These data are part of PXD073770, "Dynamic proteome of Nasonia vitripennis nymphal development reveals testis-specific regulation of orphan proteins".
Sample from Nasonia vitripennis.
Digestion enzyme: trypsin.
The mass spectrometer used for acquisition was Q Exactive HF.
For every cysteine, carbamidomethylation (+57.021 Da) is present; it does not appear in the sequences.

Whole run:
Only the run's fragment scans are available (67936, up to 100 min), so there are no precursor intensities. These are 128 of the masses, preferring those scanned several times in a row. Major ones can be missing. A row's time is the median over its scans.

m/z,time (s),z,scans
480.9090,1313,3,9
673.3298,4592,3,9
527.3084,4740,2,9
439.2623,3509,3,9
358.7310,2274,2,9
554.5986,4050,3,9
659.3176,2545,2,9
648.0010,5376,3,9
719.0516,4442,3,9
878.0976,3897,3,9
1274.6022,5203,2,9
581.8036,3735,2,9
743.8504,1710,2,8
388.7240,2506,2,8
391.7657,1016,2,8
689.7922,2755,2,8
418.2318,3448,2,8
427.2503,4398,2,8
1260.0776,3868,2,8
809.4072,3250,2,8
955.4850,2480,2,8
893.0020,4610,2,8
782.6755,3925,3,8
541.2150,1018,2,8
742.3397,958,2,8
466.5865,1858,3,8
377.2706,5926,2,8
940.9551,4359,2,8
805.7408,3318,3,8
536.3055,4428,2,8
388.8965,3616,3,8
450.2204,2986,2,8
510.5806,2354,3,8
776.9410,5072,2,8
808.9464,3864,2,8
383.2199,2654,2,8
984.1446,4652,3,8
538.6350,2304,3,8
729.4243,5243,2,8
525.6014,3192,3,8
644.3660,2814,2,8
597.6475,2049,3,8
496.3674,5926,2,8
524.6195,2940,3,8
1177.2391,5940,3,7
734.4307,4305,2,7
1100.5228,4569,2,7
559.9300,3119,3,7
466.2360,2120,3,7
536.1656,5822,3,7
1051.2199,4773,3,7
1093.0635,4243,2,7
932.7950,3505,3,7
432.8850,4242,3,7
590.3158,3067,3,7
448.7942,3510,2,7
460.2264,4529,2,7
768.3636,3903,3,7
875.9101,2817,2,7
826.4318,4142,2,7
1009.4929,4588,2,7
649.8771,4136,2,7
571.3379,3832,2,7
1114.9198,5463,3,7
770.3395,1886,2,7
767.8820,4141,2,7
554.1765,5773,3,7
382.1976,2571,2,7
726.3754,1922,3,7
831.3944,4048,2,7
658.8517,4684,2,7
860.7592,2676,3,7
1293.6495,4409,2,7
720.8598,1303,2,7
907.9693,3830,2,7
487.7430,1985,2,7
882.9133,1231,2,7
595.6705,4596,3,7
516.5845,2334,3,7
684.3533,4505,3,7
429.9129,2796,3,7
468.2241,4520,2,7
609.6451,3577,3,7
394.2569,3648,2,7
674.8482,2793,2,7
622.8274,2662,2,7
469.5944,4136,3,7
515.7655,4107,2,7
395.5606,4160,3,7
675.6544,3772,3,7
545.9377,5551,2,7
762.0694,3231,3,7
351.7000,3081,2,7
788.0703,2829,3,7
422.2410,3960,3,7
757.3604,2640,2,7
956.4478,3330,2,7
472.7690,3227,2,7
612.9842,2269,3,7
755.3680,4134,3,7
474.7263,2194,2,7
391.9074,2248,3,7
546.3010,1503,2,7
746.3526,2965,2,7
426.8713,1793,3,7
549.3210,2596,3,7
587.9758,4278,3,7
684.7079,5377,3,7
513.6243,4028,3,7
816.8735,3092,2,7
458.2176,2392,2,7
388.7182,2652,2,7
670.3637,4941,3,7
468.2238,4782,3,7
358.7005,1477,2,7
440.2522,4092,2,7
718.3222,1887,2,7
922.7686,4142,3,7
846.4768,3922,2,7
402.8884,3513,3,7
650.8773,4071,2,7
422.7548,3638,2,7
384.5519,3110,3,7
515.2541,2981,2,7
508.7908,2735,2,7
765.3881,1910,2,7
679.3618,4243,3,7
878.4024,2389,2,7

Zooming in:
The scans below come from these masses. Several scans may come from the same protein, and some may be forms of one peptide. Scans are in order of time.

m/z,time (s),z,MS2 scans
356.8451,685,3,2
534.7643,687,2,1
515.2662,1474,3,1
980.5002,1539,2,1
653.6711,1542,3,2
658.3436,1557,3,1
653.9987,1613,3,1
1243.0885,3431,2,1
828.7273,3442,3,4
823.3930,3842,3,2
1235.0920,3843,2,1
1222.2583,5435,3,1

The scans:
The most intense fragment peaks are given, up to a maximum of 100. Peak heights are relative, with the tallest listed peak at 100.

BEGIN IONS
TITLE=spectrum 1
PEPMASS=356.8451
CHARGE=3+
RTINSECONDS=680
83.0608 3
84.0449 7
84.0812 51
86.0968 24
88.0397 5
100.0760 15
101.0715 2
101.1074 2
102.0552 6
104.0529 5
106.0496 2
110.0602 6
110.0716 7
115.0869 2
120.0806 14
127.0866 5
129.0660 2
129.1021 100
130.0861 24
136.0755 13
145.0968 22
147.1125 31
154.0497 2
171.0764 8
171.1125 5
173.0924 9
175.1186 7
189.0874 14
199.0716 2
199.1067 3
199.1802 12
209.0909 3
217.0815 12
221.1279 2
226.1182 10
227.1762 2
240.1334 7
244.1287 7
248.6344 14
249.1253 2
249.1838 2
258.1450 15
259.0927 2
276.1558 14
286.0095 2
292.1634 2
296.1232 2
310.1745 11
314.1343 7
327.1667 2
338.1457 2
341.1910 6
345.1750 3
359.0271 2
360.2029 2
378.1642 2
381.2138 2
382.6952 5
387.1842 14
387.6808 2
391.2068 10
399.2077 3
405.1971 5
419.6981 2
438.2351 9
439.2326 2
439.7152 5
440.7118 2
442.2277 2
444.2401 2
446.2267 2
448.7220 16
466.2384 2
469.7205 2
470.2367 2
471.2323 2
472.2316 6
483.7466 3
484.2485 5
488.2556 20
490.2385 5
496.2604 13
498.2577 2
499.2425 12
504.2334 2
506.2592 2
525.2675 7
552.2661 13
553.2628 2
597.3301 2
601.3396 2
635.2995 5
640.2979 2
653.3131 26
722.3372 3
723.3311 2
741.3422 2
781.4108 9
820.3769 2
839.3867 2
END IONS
Explained peaks:
y1 +K: 147.11
y2 +E: 276.16
y3 +E: 405.20
y4 +F: 552.27
y5 +T: 653.31
y6 +K: 781.41
y6²⁺: 391.21
y7²⁺ +D: 448.72
y8²⁺ +T: 499.24
b2 +AT: 173.09
y1-H2O: 129.10
y1-NH3: 130.09
y2-H2O: 258.15
y3-H2O: 387.18
y5-H2O: 635.30
y6-NH3²⁺: 382.70
y7-H2O²⁺: 439.72
y8-H2O²⁺: 490.24
a2: 145.10
int. TDK-H2O: 327.17
int. TDK: 345.18
int. TFE: 378.16
int. TDKT: 446.23
int. KTFE: 506.26
imm. E-H2O: 84.04
imm. K-NH3: 84.08
imm. D: 88.04
imm. K: 101.11
imm. E: 102.06
imm. F: 120.08
Rank 1: ATDKTFEEK 0.99
Source protein: Myosin heavy chain, muscle (A0A7M7QTN5)
Looks chimeric with: VKPTDSGAYK, 3+, precursor 355.86. Ions: y2 310.17, y3 381.21, y4 438.24, y5 525.27, y6 640.30, y7 741.34

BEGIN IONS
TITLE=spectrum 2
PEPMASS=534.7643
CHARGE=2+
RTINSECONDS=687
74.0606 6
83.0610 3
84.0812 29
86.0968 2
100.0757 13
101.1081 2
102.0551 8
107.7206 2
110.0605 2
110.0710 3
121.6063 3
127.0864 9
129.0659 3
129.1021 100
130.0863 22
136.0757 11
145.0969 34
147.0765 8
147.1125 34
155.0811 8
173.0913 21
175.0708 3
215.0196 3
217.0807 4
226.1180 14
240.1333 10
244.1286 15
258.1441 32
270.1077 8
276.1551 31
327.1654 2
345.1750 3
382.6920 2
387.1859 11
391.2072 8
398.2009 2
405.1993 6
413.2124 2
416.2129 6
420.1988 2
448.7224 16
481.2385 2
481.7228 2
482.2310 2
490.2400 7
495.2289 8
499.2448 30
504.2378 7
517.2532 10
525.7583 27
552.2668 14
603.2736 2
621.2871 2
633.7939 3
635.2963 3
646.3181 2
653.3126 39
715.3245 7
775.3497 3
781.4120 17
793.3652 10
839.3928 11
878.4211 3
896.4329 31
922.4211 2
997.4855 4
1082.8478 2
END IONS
Same neutral mass as scan 1, at another charge and at about the same time. The peaks in common include scan 1's y2, y3, y4, y5, y6, y6²⁺, y7²⁺ and y8²⁺.
Explained peaks:
y1 +K: 147.11
y2 +E: 276.16
y3 +E: 405.20
y4 +F: 552.27
y5 +T: 653.31
y5²⁺: 327.17
y6 +K: 781.41
y6²⁺: 391.21
y7 +D: 896.43
y7²⁺: 448.72
y8 +T: 997.49
y8²⁺: 499.24
b2 +AT: 173.09
b4 +DK: 416.21
b5 +T: 517.25
b7 +FE: 793.37
b8 +E: 922.42
y1-H2O: 129.10
y1-NH3: 130.09
y2-H2O: 258.14
y3-H2O: 387.19
y5-H2O: 635.30
y6-NH3²⁺: 382.69
y7-H2O: 878.42
y8-H2O²⁺: 490.24
b2-H2O: 155.08
b3-H2O: 270.11
b4-H2O: 398.20
b6-H2O: 646.32
b7-H2O: 775.35
a2: 145.10
precursor-H2O²⁺: 525.76
int. TD: 217.08
int. DK: 244.13
int. TDK: 345.18
imm. T: 74.06
imm. K-NH3: 84.08
imm. K: 101.11
imm. E: 102.06
Rank 1: ATDKTFEEK 0.99
Source protein: Myosin heavy chain, muscle (A0A7M7QTN5)

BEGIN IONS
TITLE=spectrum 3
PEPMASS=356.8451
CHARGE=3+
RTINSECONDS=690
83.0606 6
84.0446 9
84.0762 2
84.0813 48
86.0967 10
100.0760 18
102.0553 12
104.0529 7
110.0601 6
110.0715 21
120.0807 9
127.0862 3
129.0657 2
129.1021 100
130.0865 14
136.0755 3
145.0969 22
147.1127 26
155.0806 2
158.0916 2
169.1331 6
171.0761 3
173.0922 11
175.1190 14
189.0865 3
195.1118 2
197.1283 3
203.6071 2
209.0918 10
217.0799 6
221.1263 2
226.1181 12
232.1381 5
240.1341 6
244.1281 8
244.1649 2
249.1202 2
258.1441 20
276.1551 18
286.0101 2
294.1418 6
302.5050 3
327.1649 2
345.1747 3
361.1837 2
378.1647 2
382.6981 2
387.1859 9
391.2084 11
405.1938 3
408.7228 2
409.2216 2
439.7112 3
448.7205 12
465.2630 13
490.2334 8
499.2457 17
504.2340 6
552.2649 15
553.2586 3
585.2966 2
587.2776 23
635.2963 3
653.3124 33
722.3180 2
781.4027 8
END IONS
The same precursor as scan 1 and at about the same time. The peaks in common include that scan's y2, y3, y4, y5, y6, y6²⁺, y7²⁺ and y8²⁺.
Explained peaks:
y1 +K: 147.11
y2 +E: 276.16
y3 +E: 405.19
y4 +F: 552.26
y5 +T: 653.31
y5²⁺: 327.16
y6 +K: 781.40
y6²⁺: 391.21
y7²⁺ +D: 448.72
y8²⁺ +T: 499.25
b2 +AT: 173.09
y1-H2O: 129.10
y1-NH3: 130.09
y2-H2O: 258.14
y3-H2O: 387.19
y5-H2O: 635.30
y6-NH3²⁺: 382.70
y7-H2O²⁺: 439.71
y8-H2O²⁺: 490.23
b2-H2O: 155.08
a2: 145.10
int. TDK: 345.17
int. TFE: 378.16
imm. E-H2O: 84.04
imm. K-NH3: 84.08
imm. E: 102.06
imm. F: 120.08
Rank 1: ATDKTFEEK 0.99
Source protein: Myosin heavy chain, muscle (A0A7M7QTN5)

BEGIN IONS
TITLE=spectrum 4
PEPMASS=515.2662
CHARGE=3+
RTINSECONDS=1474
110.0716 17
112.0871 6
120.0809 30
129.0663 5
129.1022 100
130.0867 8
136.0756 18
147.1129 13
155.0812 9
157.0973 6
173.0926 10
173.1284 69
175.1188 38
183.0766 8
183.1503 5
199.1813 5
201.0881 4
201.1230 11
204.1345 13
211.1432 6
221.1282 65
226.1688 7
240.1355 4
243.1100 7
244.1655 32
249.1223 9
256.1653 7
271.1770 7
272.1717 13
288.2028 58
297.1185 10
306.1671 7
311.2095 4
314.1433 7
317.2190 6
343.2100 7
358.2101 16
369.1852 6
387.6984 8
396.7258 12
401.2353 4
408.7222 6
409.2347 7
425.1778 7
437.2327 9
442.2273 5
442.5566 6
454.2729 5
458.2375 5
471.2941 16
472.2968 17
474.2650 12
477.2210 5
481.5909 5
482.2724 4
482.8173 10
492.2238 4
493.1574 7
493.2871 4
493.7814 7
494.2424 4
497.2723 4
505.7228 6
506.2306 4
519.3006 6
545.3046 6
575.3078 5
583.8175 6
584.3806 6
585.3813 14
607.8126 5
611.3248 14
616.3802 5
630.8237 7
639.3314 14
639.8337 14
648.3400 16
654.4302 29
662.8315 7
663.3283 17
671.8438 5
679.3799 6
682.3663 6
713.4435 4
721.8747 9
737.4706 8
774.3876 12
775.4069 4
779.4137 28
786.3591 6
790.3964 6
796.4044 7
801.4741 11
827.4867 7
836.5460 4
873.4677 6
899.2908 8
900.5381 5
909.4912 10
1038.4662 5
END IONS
Explained peaks:
y1 +K: 147.11
y2 +G: 204.13
y3 +L: 317.22
y4 +H: 454.27
y6 +NN: 682.37
y7 +N: 796.40
y8 +L: 909.49
y9²⁺ +K: 519.30
y10²⁺ +E: 583.82
y11²⁺ +E: 648.34
y12²⁺ +F: 721.87
b2 +TF: 249.12
y1-H2O: 129.10
y1-NH3: 130.09
y10-NH3²⁺: 575.31
y11-H2O²⁺: 639.33
a2: 221.13
imm. H: 110.07
imm. F: 120.08
y11-H2O²⁺ 13C: 639.83
Rank 1: TFEEKLNNNHLGK 0.99
Source protein: Myosin heavy chain, muscle (A0A7M7QTN5)

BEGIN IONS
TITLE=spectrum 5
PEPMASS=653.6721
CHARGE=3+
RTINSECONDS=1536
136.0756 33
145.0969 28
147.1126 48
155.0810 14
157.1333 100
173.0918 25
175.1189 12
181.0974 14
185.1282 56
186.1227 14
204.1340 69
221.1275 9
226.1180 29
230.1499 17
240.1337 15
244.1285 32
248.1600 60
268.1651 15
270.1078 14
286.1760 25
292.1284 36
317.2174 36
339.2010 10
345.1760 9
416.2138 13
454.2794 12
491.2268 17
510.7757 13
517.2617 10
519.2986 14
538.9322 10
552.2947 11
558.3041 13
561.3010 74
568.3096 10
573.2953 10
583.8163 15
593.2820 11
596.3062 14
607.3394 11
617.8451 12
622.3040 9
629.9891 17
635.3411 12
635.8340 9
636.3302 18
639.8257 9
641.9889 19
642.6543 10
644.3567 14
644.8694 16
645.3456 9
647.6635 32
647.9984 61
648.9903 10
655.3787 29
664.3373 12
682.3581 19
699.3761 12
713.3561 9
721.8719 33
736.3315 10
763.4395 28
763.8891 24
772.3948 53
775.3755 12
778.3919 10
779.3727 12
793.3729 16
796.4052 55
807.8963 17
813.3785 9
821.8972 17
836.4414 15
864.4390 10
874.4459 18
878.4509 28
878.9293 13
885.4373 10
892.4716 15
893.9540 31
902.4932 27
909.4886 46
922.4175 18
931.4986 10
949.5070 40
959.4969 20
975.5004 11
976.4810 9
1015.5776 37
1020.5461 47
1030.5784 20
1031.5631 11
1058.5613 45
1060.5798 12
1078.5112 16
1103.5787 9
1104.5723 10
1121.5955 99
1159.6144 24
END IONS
Compared with scan 4, this peptide measures about 415.22 Da heavier. Shared peaks include scan 4's y3, y4, y6, y7, y8, y9²⁺, y10²⁺ and y12²⁺.
Explained peaks:
y1 +K: 147.11
y2 +G: 204.13
y3 +L: 317.22
y4 +H: 454.28
y6 +NN: 682.36
y7 +N: 796.41
y8 +L: 909.49
y9²⁺ +K: 519.30
y10²⁺ +E: 583.82
y12²⁺ +FE: 721.87
y13²⁺ +T: 772.39
y14²⁺ +K: 836.44
y15²⁺ +D: 893.95
y15³⁺: 596.31
y16³⁺ +T: 629.99
b2 +AT: 173.09
b4 +DK: 416.21
b5 +T: 517.26
b7 +FE: 793.37
b8 +E: 922.42
b14²⁺: 821.90
y2-H2O: 186.12
y7-NH3: 779.37
y8-NH3: 892.47
y9-NH3: 1020.55
y11-NH3²⁺: 639.83
y12-NH3²⁺: 713.36
y13-NH3²⁺: 763.89
y15-NH3²⁺: 885.44
b2-H2O: 155.08
b3-H2O: 270.11
b10-H2O²⁺: 573.30
b14-NH3²⁺: 813.38
a2: 145.10
precursor-H2O³⁺: 647.66
precursor-NH3³⁺: 648.00
int. KT: 230.15
int. DK: 244.13
int. TDK: 345.18
Rank 1: ATDKTFEEKLNNNHLGK 0.99
Source protein: Myosin heavy chain, muscle (A0A7M7QTN5)

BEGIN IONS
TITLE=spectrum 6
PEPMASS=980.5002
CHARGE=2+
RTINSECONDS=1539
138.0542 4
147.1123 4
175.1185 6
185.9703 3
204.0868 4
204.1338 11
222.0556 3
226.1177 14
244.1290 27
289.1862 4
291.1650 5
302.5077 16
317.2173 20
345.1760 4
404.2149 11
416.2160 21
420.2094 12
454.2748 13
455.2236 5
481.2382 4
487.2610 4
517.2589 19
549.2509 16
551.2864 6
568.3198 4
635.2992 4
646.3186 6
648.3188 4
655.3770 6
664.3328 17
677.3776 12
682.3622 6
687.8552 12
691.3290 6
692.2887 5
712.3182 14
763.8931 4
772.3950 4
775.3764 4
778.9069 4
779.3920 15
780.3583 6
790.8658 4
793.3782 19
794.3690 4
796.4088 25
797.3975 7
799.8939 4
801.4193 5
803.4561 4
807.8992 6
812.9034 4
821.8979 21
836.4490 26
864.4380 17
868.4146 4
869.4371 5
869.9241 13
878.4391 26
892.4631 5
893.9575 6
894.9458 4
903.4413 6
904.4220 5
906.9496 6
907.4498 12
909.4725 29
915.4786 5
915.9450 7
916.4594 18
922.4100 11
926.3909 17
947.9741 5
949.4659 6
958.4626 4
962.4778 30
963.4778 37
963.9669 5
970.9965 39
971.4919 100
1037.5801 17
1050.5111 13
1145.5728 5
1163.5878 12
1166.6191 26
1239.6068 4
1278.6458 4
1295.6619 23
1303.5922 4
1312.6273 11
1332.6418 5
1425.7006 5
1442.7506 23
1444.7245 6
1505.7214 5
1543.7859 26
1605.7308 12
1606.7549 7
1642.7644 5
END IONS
Explained peaks:
y1 +K: 147.11
y2 +G: 204.13
y3 +L: 317.22
y4 +H: 454.27
y5 +N: 568.32
y6 +N: 682.36
y7 +N: 796.41
y8 +L: 909.47
y9 +K: 1037.58
y10 +E: 1166.62
y11 +E: 1295.66
y12 +F: 1442.75
y13 +T: 1543.79
y13²⁺: 772.40
y14²⁺ +K: 836.45
y15²⁺ +D: 893.96
b4: 416.22
b5 +T: 517.26
b6 +F: 664.33
b7 +E: 793.38
b8 +E: 922.41
b9 +K: 1050.51
b10 +L: 1163.59
b13 +NNN: 1505.72
b14 +H: 1642.76
b14²⁺: 821.90
b15²⁺ +L: 878.44
b16²⁺ +G: 906.95
y5-NH3: 551.29
y7-NH3: 779.39
y8-NH3: 892.46
y11-NH3: 1278.65
y12-NH3: 1425.70
y13-NH3²⁺: 763.89
b6-H2O: 646.32
b7-H2O: 775.38
b8-H2O: 904.42
b10-H2O: 1145.57
b14-H2O²⁺: 812.90
b15-H2O²⁺: 869.44
b15-NH3²⁺: 869.92
precursor-H2O²⁺: 971.00
precursor-NH3²⁺: 971.49
int. DK: 244.13
int. TDK: 345.18
b16²⁺ 13C: 907.45
Rank 1: ATDKTFEEKLNNNHLGK via the M+1 peak 0.99
Source protein: Myosin heavy chain, muscle (A0A7M7QTN5)

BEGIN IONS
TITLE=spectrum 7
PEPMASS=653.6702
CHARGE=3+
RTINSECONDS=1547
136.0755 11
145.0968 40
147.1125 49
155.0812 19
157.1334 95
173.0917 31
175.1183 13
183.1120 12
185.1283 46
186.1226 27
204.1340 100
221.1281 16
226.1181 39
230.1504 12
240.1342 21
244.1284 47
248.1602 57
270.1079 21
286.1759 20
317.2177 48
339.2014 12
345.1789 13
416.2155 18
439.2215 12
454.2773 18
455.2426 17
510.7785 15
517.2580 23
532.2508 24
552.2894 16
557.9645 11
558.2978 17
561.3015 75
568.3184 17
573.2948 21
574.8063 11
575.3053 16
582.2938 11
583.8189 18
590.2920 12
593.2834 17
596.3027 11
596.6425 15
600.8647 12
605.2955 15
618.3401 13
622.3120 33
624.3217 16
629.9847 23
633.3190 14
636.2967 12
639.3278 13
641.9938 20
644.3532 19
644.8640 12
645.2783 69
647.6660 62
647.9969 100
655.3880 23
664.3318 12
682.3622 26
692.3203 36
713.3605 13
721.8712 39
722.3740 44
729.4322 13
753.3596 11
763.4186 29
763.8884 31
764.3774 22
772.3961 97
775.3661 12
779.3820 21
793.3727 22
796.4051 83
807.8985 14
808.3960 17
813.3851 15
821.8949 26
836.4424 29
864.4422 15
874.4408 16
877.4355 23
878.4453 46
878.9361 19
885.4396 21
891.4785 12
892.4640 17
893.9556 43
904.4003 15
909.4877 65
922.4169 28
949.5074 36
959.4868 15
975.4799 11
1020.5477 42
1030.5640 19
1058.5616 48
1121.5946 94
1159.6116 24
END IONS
Same precursor as scan 5 and at about the same time. The peaks in common include that scan's y8, y10²⁺, y12²⁺, y13²⁺, y14²⁺, y15²⁺, y15³⁺ and y16³⁺.
Explained peaks:
y1 +K: 147.11
y2 +G: 204.13
y3 +L: 317.22
y4 +H: 454.28
y5 +N: 568.32
y6 +N: 682.36
y7 +N: 796.41
y8 +L: 909.49
y10²⁺ +EK: 583.82
y12²⁺ +FE: 721.87
y13²⁺ +T: 772.40
y14²⁺ +K: 836.44
y14³⁺: 557.96
y15²⁺ +D: 893.96
y15³⁺: 596.30
y16³⁺ +T: 629.98
b2 +AT: 173.09
b4 +DK: 416.22
b5 +T: 517.26
b6 +F: 664.33
b7 +E: 793.37
b8 +E: 922.42
b11²⁺ +KLN: 639.33
b13²⁺ +NN: 753.36
b14²⁺ +H: 821.89
y2-H2O: 186.12
y7-NH3: 779.38
y8-NH3: 892.46
y9-NH3: 1020.55
y9-NH3²⁺: 510.78
y10-H2O²⁺: 574.81
y10-NH3²⁺: 575.31
y12-NH3²⁺: 713.36
y13-NH3²⁺: 763.89
y15-NH3²⁺: 885.44
b2-H2O: 155.08
b3-H2O: 270.11
b7-H2O: 775.37
b8-H2O: 904.40
b10-H2O²⁺: 573.29
b14-NH3²⁺: 813.39
a2: 145.10
precursor-H2O³⁺: 647.67
precursor-NH3³⁺: 648.00
int. KT: 230.15
int. DK: 244.13
int. TDK: 345.18
y14³⁺ 13C: 558.30
y15³⁺ 13C: 596.64
y12²⁺ 13C: 722.37
Rank 1: ATDKTFEEKLNNNHLGK 0.99
Source protein: Myosin heavy chain, muscle (A0A7M7QTN5)

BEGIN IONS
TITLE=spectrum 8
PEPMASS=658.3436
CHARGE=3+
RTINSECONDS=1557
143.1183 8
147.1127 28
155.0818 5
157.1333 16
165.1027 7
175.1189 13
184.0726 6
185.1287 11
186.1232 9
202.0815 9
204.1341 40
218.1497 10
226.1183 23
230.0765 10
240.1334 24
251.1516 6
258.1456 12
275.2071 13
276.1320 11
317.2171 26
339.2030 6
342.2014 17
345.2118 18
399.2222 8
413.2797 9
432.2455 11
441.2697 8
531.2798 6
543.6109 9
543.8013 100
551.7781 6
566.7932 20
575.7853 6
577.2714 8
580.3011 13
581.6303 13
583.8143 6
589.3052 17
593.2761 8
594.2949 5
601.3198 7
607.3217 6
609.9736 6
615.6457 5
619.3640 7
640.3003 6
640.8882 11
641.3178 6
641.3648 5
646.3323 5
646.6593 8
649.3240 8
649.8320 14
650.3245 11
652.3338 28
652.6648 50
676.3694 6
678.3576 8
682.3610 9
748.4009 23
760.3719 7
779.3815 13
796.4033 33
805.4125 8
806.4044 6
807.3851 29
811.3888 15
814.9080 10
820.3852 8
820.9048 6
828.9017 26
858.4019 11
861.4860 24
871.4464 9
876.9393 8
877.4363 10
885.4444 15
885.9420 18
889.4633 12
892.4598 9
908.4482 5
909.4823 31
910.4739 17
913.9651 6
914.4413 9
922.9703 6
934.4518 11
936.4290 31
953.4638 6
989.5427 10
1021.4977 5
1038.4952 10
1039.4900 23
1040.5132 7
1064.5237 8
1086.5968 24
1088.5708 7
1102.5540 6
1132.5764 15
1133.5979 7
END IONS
Explained peaks: -
Rank 1: none found

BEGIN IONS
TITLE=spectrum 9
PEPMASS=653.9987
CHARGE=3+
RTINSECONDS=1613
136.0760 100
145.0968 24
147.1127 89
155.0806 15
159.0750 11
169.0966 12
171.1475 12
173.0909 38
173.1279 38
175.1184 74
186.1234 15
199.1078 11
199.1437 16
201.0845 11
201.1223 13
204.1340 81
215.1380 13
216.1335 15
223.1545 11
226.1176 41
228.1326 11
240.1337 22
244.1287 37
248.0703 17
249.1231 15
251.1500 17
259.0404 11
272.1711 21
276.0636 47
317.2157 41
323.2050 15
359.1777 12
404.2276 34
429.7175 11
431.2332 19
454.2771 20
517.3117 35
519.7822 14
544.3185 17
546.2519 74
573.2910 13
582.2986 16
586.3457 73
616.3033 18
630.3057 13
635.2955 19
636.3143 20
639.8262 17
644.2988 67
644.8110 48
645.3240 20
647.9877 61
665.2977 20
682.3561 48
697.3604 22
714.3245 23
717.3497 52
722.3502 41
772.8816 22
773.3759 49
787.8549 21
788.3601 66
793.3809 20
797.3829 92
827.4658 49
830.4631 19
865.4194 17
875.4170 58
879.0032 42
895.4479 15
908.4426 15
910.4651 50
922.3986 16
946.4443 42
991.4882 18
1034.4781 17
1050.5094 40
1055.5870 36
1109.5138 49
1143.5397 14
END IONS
Relative to scan 5, this peptide measures about 0.98 Da heavier. The peaks in common include that scan's b2, b7, b8, y1, y2, y3, y4 and y6. Moved by the same mass, divided by the ion's charge: that scan's y7 to 797.38, y8 to 910.47, y9²⁺ to 519.78, y12²⁺ to 722.35, y13²⁺ to 772.88.
Explained peaks:
y1 +K: 147.11
y2 +G: 204.13
y3 +L: 317.22
y4 +H: 454.28
y6 +NN: 682.36
y7 +N[Deamidated]: 797.38
y8 +L: 910.47
y9²⁺ +K: 519.78
y12²⁺ +FEE: 722.35
y13²⁺ +T: 772.88
b2 +AT: 173.09
b7: 793.38
b8 +E: 922.40
b9 +K: 1050.51
b10²⁺ +L: 582.30
b11²⁺ +N[Deamidated]: 639.83
y2-H2O: 186.12
b2-H2O: 155.08
b10-H2O²⁺: 573.29
a2: 145.10
precursor-H2O³⁺: 647.99
Rank 1: ATDKTFEEKLN[Deamidated]NNHLGK 0.85; ATDKTFEEKLNNN[Deamidated]HLGK 0.05
The doubt is over which residue is modified.
Source protein: Myosin heavy chain, muscle (A0A7M7QTN5)

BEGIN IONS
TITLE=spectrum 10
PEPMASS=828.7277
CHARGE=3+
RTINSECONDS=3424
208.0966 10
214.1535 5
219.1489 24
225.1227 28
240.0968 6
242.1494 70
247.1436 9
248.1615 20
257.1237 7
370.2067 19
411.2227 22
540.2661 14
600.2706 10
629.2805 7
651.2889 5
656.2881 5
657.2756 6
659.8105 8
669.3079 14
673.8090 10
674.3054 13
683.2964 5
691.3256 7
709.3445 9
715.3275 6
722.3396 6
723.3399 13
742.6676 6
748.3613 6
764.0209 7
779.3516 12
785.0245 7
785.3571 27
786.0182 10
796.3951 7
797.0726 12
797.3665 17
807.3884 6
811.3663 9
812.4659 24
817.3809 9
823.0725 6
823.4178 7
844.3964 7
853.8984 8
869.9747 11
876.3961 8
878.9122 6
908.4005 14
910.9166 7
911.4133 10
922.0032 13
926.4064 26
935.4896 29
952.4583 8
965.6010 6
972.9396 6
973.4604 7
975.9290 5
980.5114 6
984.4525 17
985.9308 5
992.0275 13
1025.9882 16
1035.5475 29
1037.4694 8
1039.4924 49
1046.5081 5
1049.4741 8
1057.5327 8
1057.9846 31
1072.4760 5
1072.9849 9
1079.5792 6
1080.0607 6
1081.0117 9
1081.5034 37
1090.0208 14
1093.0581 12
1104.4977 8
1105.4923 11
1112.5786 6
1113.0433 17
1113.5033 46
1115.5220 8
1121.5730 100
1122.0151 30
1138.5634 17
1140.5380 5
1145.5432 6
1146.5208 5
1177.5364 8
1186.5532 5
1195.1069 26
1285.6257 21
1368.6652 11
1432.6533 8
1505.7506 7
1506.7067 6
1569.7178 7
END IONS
Explained peaks:
y2 +TK: 248.16
y3 +Y: 411.22
y4 +E: 540.27
y5 +E: 669.31
y6 +Q: 797.37
y7 +E: 926.41
y8 +L: 1039.49
y9 +V: 1138.56
y10 +F: 1285.63
y11 +M[Oxidation]: 1432.65
y12 +H: 1569.72
y12²⁺: 785.36
y13²⁺ +H: 853.90
y14²⁺ +N: 910.92
y15²⁺ +F: 984.45
y16²⁺ +F: 1057.98
y17²⁺ +Q: 1122.02
b2 +LQ: 242.15
b3 +Q: 370.21
b9²⁺: 600.27
b10²⁺ +F: 673.81
b11²⁺ +V: 723.34
b13²⁺ +LE: 844.40
b15²⁺ +QE: 972.94
b16²⁺ +E: 1037.47
y5-H2O: 651.29
y6-H2O: 779.35
y7-H2O: 908.40
y11-CH4SO: 1368.67
y14-CH4SO²⁺: 878.91
y15-NH3²⁺: 975.93
y16-CH4SO²⁺: 1025.99
y16-NH3²⁺: 1049.47
y17-CH4SO²⁺: 1090.02
y17-NH3²⁺: 1113.50
y18-NH3²⁺: 1177.54
b2-NH3: 225.12
a2: 214.15
precursor-CH4SO³⁺: 807.39
int. FV-CO: 219.15
int. FV: 247.14
int. QQ: 257.12
b10²⁺ 13C: 674.31
y14²⁺ 13C: 911.41
Rank 1: LQQFFNHHM[Oxidation]FVLEQEEYTK 0.99
Source protein: Myosin heavy chain, muscle (A0A7M7QTN5)

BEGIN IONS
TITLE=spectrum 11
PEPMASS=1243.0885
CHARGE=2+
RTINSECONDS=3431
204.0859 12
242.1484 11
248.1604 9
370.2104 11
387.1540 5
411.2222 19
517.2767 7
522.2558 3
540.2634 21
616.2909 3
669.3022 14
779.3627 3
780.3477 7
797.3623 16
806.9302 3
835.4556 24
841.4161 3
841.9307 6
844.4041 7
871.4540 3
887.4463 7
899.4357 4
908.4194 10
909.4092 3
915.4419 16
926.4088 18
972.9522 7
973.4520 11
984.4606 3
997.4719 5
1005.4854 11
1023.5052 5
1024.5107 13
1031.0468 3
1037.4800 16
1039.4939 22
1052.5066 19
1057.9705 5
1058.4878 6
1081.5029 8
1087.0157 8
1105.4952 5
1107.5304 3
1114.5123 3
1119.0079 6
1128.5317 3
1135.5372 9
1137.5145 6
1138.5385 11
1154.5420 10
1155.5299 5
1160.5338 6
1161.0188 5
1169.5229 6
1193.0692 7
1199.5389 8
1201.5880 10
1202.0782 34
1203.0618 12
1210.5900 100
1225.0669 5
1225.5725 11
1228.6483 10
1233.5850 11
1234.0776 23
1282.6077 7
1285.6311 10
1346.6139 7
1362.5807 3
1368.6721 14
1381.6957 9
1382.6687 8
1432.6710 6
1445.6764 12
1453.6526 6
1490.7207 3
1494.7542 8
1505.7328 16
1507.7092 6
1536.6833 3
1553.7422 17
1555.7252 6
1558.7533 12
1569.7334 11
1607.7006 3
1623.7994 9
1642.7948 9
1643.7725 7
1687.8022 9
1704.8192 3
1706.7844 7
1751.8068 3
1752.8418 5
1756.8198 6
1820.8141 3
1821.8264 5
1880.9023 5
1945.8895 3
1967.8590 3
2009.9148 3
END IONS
Explained peaks:
y2 +TK: 248.16
y3 +Y: 411.22
y4 +E: 540.26
y5 +E: 669.30
y6 +Q: 797.36
y7 +E: 926.41
y8 +L: 1039.49
y10 +FV: 1285.63
y11 +M[Oxidation]: 1432.67
y12 +H: 1569.73
y13 +H: 1706.78
y14 +N: 1820.81
y15 +F: 1967.86
y15²⁺: 984.46
y16²⁺ +F: 1057.97
b2 +LQ: 242.15
b3 +Q: 370.21
b4 +F: 517.28
b7 +FNH: 915.44
b8 +H: 1052.51
b9 +M[Oxidation]: 1199.54
b10 +F: 1346.61
b11 +V: 1445.68
b12 +L: 1558.75
b13 +E: 1687.80
b13²⁺: 844.40
b14²⁺ +Q: 908.42
b15²⁺ +E: 972.95
b16²⁺ +E: 1037.48
b17²⁺ +Y: 1119.01
b18²⁺ +T: 1169.52
y4-H2O: 522.26
y6-H2O: 779.36
y6-NH3: 780.35
y11-CH4SO: 1368.67
y12-CH4SO: 1505.73
y14-CH4SO: 1756.82
b9-CH4SO: 1135.54
b10-CH4SO: 1282.61
b12-CH4SO: 1494.75
b13-CH4SO: 1623.80
b14-H2O²⁺: 899.44
b15-CH4SO: 1880.90
b18-H2O²⁺: 1160.53
b18-NH3²⁺: 1161.02
a7: 887.45
a8: 1024.51
precursor-CH4SO²⁺: 1210.59
precursor-H2O²⁺: 1233.59
precursor-NH3²⁺: 1234.08
b15²⁺ 13C: 973.45
y14 13C: 1821.83
Rank 1: LQQFFNHHM[Oxidation]FVLEQEEYTK via the M+1 peak 0.99
Source protein: Myosin heavy chain, muscle (A0A7M7QTN5)

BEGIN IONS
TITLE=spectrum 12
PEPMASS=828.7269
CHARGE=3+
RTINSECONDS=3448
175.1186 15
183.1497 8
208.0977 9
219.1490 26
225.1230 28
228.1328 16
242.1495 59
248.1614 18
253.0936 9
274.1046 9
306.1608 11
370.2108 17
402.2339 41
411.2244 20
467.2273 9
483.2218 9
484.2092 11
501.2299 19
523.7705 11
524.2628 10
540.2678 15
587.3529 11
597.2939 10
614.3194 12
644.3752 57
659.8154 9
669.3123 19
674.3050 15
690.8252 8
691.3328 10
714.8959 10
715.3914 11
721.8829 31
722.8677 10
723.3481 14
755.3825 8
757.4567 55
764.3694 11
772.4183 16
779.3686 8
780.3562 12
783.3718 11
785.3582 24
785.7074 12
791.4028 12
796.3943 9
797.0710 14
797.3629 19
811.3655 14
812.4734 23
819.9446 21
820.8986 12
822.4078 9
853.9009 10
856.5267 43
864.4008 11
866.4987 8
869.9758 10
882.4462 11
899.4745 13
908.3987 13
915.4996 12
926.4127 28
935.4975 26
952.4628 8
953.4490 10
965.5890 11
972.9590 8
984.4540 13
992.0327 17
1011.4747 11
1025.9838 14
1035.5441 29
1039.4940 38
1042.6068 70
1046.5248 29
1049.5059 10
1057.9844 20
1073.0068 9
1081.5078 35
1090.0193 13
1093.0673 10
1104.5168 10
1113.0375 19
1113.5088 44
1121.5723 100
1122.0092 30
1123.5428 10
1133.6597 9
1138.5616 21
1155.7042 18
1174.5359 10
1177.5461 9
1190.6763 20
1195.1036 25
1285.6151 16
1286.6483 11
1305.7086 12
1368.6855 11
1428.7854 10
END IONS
The same precursor as scan 10 and at about the same time. Recurring here: scan 10's y8, y9, y10, y12²⁺, y13²⁺, y15²⁺, y16²⁺ and y17²⁺.
Explained peaks:
y2 +TK: 248.16
y3 +Y: 411.22
y4 +E: 540.27
y5 +E: 669.31
y6 +Q: 797.36
y7 +E: 926.41
y8 +L: 1039.49
y9 +V: 1138.56
y10 +F: 1285.62
y12²⁺ +HM[Oxidation]: 785.36
y13²⁺ +H: 853.90
y15²⁺ +FN: 984.45
y16²⁺ +F: 1057.98
y17²⁺ +Q: 1122.01
b2 +LQ: 242.15
b3 +Q: 370.21
b11²⁺: 723.35
b15²⁺: 972.96
y6-H2O: 779.37
y6-NH3: 780.36
y7-H2O: 908.40
y16-CH4SO²⁺: 1025.98
y17-CH4SO²⁺: 1090.02
y17-NH3²⁺: 1113.51
y18-NH3²⁺: 1177.55
b2-NH3: 225.12
Rank 1: LQQFFNHHM[Oxidation]FVLEQEEYTK 0.99
Source protein: Myosin heavy chain, muscle (A0A7M7QTN5)

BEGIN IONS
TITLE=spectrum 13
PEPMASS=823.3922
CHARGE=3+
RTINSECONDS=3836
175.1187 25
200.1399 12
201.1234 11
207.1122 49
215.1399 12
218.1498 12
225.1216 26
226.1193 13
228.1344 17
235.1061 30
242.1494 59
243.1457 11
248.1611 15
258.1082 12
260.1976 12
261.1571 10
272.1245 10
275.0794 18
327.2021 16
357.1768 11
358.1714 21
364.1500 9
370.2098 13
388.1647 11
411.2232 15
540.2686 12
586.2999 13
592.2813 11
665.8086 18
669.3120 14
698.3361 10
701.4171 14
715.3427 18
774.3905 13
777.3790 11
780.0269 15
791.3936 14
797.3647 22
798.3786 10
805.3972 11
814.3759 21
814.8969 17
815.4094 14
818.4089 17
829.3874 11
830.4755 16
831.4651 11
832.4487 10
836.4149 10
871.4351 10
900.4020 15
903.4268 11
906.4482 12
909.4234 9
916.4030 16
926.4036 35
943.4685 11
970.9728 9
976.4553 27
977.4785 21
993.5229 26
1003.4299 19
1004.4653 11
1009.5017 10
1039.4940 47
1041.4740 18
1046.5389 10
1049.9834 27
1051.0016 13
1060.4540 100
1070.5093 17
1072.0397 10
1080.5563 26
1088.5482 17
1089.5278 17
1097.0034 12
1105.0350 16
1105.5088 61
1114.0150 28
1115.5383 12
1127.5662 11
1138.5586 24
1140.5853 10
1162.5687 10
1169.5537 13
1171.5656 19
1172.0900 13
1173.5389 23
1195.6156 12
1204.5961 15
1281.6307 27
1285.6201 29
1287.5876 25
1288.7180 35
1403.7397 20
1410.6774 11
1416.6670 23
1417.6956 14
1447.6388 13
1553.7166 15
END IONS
Against scan 12, this peptide measures about 16.00 Da lighter. Shared peaks include scan 12's y3, y4, y5, y6, y7, y8, y9 and y10. Moved by the same mass, divided by the ion's charge: that scan's b11²⁺ to 715.34, y15²⁺ to 976.46, y16²⁺ to 1049.98, y17²⁺ to 1114.02.
Explained peaks:
y2 +TK: 248.16
y3 +Y: 411.22
y4 +E: 540.27
y5 +E: 669.31
y6 +Q: 797.36
y7 +E: 926.40
y8 +L: 1039.49
y9 +V: 1138.56
y10 +F: 1285.62
y11 +M: 1416.67
y12 +H: 1553.72
y12²⁺: 777.38
y15²⁺ +FNH: 976.46
y16²⁺ +F: 1049.98
y17²⁺ +Q: 1114.02
b2 +LQ: 242.15
b3 +Q: 370.21
b9²⁺: 592.28
b10²⁺ +F: 665.81
b11²⁺ +V: 715.34
b13²⁺ +LE: 836.41
y16-NH3²⁺: 1041.47
y17-NH3²⁺: 1105.51
y18-NH3²⁺: 1169.55
b2-NH3: 225.12
Rank 1: LQQFFNHHMFVLEQEEYTK 0.99
Source protein: Myosin heavy chain, muscle (A0A7M7QTN5)
Looks chimeric with: VVCNIGSSMSCYLR, 2+, precursor 823.38. Ions: y1 175.12, b5 586.30, y7 916.40, y8 1003.43, y9 1060.45, y10 1173.54, y11 1287.59

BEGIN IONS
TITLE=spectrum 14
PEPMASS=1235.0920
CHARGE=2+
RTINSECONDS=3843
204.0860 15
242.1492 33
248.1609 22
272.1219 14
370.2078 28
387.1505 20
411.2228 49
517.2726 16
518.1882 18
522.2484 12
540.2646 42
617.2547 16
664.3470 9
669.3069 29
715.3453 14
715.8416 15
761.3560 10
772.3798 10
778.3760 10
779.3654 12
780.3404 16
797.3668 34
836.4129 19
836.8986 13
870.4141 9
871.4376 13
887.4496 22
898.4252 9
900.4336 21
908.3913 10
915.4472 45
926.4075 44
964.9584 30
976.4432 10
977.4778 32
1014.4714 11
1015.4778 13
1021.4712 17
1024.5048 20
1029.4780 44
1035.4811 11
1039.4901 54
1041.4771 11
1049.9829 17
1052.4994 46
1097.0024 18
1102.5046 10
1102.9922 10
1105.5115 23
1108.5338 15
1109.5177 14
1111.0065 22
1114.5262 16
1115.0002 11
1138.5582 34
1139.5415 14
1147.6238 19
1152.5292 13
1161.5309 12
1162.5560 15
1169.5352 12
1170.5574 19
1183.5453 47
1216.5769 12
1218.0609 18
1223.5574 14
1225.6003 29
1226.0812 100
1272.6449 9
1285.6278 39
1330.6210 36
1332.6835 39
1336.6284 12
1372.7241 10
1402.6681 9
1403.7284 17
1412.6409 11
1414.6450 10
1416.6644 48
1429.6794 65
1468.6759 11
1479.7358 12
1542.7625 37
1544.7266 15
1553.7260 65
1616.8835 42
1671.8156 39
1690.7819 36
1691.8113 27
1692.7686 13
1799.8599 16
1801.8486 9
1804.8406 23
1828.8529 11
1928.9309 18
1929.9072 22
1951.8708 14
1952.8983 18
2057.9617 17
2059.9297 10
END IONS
Explained peaks:
y2 +TK: 248.16
y3 +Y: 411.22
y4 +E: 540.26
y5 +E: 669.31
y6 +Q: 797.37
y7 +E: 926.41
y8 +L: 1039.49
y9 +V: 1138.56
y10 +F: 1285.63
y11 +M: 1416.66
y12 +H: 1553.73
y13 +H: 1690.78
y14 +N: 1804.84
y15 +F: 1951.87
y15²⁺: 976.44
y16²⁺ +F: 1049.98
b2 +LQ: 242.15
b3 +Q: 370.21
b4 +F: 517.27
b5 +F: 664.35
b6 +N: 778.38
b7 +H: 915.45
b8 +H: 1052.50
b9 +M: 1183.55
b10 +F: 1330.62
b11 +V: 1429.68
b11²⁺: 715.35
b12 +L: 1542.76
b13 +E: 1671.82
b13²⁺: 836.41
b14 +Q: 1799.86
b14²⁺: 900.43
b15²⁺ +E: 964.96
b16 +E: 2057.96
b16²⁺: 1029.48
b17²⁺ +Y: 1111.01
b18²⁺ +T: 1161.53
y4-H2O: 522.25
y6-H2O: 779.37
y6-NH3: 780.34
y7-H2O: 908.39
y8-H2O: 1021.47
y13-H2O²⁺: 836.90
y16-NH3²⁺: 1041.48
y17-NH3²⁺: 1105.51
y18-NH3²⁺: 1169.54
b6-NH3: 761.36
b7-NH3: 898.43
b8-NH3: 1035.48
b11-NH3: 1412.64
b17-NH3²⁺: 1102.50
b18-H2O²⁺: 1152.53
a7: 887.45
a8: 1024.50
precursor-NH3²⁺: 1226.08
int. EQE: 387.15
b11²⁺ 13C: 715.84
Rank 1: LQQFFNHHMFVLEQEEYTK via the M+1 peak 0.99
Source protein: Myosin heavy chain, muscle (A0A7M7QTN5)

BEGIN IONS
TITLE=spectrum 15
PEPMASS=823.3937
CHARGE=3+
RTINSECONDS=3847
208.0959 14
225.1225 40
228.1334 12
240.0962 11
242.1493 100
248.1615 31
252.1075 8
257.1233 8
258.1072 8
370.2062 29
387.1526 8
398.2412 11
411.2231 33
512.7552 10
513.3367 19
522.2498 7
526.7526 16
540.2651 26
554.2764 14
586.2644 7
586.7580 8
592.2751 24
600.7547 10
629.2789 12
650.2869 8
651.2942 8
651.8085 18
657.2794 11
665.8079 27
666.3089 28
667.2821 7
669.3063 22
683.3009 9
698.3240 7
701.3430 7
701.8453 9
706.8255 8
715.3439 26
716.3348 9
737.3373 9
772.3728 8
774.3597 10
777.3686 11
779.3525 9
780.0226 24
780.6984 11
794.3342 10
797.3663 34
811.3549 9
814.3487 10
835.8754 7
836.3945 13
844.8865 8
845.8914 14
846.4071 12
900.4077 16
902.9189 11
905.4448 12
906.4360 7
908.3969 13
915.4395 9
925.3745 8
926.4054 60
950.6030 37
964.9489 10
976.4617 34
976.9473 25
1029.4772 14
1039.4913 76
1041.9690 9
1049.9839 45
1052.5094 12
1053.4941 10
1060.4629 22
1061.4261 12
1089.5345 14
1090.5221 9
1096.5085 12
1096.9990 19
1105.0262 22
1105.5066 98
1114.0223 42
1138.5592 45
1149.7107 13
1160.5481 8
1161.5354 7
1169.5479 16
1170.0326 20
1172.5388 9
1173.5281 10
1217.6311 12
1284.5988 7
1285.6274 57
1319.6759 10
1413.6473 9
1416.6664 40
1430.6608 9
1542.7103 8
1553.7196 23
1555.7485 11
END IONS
The same precursor as scan 13 and at about the same time. Shared peaks include scan 13's y9, y10, y11, y12, y12²⁺, y15²⁺, y16²⁺ and y17²⁺.
Explained peaks:
y2 +TK: 248.16
y3 +Y: 411.22
y4 +E: 540.27
y5 +E: 669.31
y6 +Q: 797.37
y7 +E: 926.41
y8 +L: 1039.49
y9 +V: 1138.56
y10 +F: 1285.63
y11 +M: 1416.67
y12 +H: 1553.72
y12²⁺: 777.37
y13²⁺ +H: 845.89
y14²⁺ +N: 902.92
y15²⁺ +F: 976.46
y16²⁺ +F: 1049.98
y17²⁺ +Q: 1114.02
b2 +LQ: 242.15
b3 +Q: 370.21
b7: 915.44
b8 +H: 1052.51
b8²⁺: 526.75
b9²⁺ +M: 592.28
b10²⁺ +F: 665.81
b11²⁺ +V: 715.34
b13²⁺ +LE: 836.39
b15²⁺ +QE: 964.95
b16²⁺ +E: 1029.48
b18²⁺ +YT: 1161.54
y4-H2O: 522.25
y5-H2O: 651.29
y6-H2O: 779.35
y7-H2O: 908.40
y17-NH3²⁺: 1105.51
b2-NH3: 225.12
b11-NH3²⁺: 706.83
int. EQ-H2O: 240.10
int. NH: 252.11
int. QQ: 257.12
int. EQ: 258.11
int. EQE: 387.15
b10²⁺ 13C: 666.31
Rank 1: LQQFFNHHMFVLEQEEYTK 0.99
Source protein: Myosin heavy chain, muscle (A0A7M7QTN5)

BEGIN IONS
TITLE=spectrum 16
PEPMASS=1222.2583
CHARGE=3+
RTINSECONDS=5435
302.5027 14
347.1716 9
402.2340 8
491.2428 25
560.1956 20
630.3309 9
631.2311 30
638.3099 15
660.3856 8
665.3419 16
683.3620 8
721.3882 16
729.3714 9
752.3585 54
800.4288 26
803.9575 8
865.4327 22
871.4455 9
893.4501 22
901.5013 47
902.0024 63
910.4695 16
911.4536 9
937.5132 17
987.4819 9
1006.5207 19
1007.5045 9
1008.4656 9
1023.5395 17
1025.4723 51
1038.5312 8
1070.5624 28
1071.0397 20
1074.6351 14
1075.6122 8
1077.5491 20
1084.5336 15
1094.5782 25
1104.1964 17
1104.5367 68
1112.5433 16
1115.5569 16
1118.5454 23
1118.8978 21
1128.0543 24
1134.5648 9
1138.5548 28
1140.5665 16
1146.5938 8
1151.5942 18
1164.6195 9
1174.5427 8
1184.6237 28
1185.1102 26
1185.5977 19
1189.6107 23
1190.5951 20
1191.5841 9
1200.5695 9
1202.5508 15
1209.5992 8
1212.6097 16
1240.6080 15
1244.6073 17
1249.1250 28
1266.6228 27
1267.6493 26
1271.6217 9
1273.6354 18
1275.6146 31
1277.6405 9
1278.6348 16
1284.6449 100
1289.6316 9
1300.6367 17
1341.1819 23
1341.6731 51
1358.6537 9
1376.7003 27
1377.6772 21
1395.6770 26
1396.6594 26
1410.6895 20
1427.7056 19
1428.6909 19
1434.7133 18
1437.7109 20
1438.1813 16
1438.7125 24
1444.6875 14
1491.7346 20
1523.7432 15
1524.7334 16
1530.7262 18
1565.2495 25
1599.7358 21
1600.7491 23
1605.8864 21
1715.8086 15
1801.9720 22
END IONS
Explained peaks:
y4: 491.24
y5 +F: 638.31
y6 +N: 752.36
y7 +I: 865.43
y8 +C: 1025.47
y9 +L: 1138.55
y10 +Q: 1266.62
y11 +E: 1395.68
y13 +GF: 1599.74
b8: 910.47
b9 +I: 1023.54
b10 +A: 1094.58
b11 +G: 1151.59
b13 +FE: 1427.71
y8-NH3: 1008.47
y12-H2O: 1524.73
y19-H2O²⁺: 1174.54
b6-NH3: 665.34
b8-NH3: 893.45
b9-NH3: 1006.52
b10-NH3: 1077.55
b11-NH3: 1134.56
b13-NH3: 1410.69
y13 13C: 1600.75
Rank 1: QHFIGVLDIAGFEIFDFN[Deamidated]GFEQLCINFTNEK via the M+1 peak 0.50; QHFIGVLDIAGFEIFDFNGFEQLCINFTNEK via the M+2 peak 0.40
Deamidation and a 13C precursor both add about 1 Da.
Source protein: Myosin heavy chain, muscle (A0A7M7QTN5)

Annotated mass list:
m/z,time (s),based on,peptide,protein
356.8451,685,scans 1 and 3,ATDKTFEEK,"Myosin heavy chain, muscle (A0A7M7QTN5)"
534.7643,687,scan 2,ATDKTFEEK,"Myosin heavy chain, muscle (A0A7M7QTN5)"
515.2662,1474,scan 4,TFEEKLNNNHLGK,"Myosin heavy chain, muscle (A0A7M7QTN5)"
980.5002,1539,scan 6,ATDKTFEEKLNNNHLGK via the M+1 peak,"Myosin heavy chain, muscle (A0A7M7QTN5)"
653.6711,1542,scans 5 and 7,ATDKTFEEKLNNNHLGK,"Myosin heavy chain, muscle (A0A7M7QTN5)"
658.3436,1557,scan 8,no label,-
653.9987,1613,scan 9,ATDKTFEEKLN[Deamidated]NNHLGK (site uncertain),"Myosin heavy chain, muscle (A0A7M7QTN5)"
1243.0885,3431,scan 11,LQQFFNHHM[Oxidation]FVLEQEEYTK via the M+1 peak,"Myosin heavy chain, muscle (A0A7M7QTN5)"
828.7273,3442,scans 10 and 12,LQQFFNHHM[Oxidation]FVLEQEEYTK,"Myosin heavy chain, muscle (A0A7M7QTN5)"
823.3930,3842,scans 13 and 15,LQQFFNHHMFVLEQEEYTK,"Myosin heavy chain, muscle (A0A7M7QTN5)"
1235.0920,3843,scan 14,LQQFFNHHMFVLEQEEYTK via the M+1 peak,"Myosin heavy chain, muscle (A0A7M7QTN5)"
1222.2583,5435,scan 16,QHFIGVLDIAGFEIFDFN[Deamidated]GFEQLCINFTNEK via the M+1 peak (uncertain),"Myosin heavy chain, muscle (A0A7M7QTN5)"

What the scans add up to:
- Scans 1, 2, 3, 4, 5, 6, 7, 9, 10, 11, 12, 13, 14, 15 and 16: 5 peptides of Myosin heavy chain, muscle (A0A7M7QTN5). These scans cover residues 454-503 and 543-559 of its 1965 residues.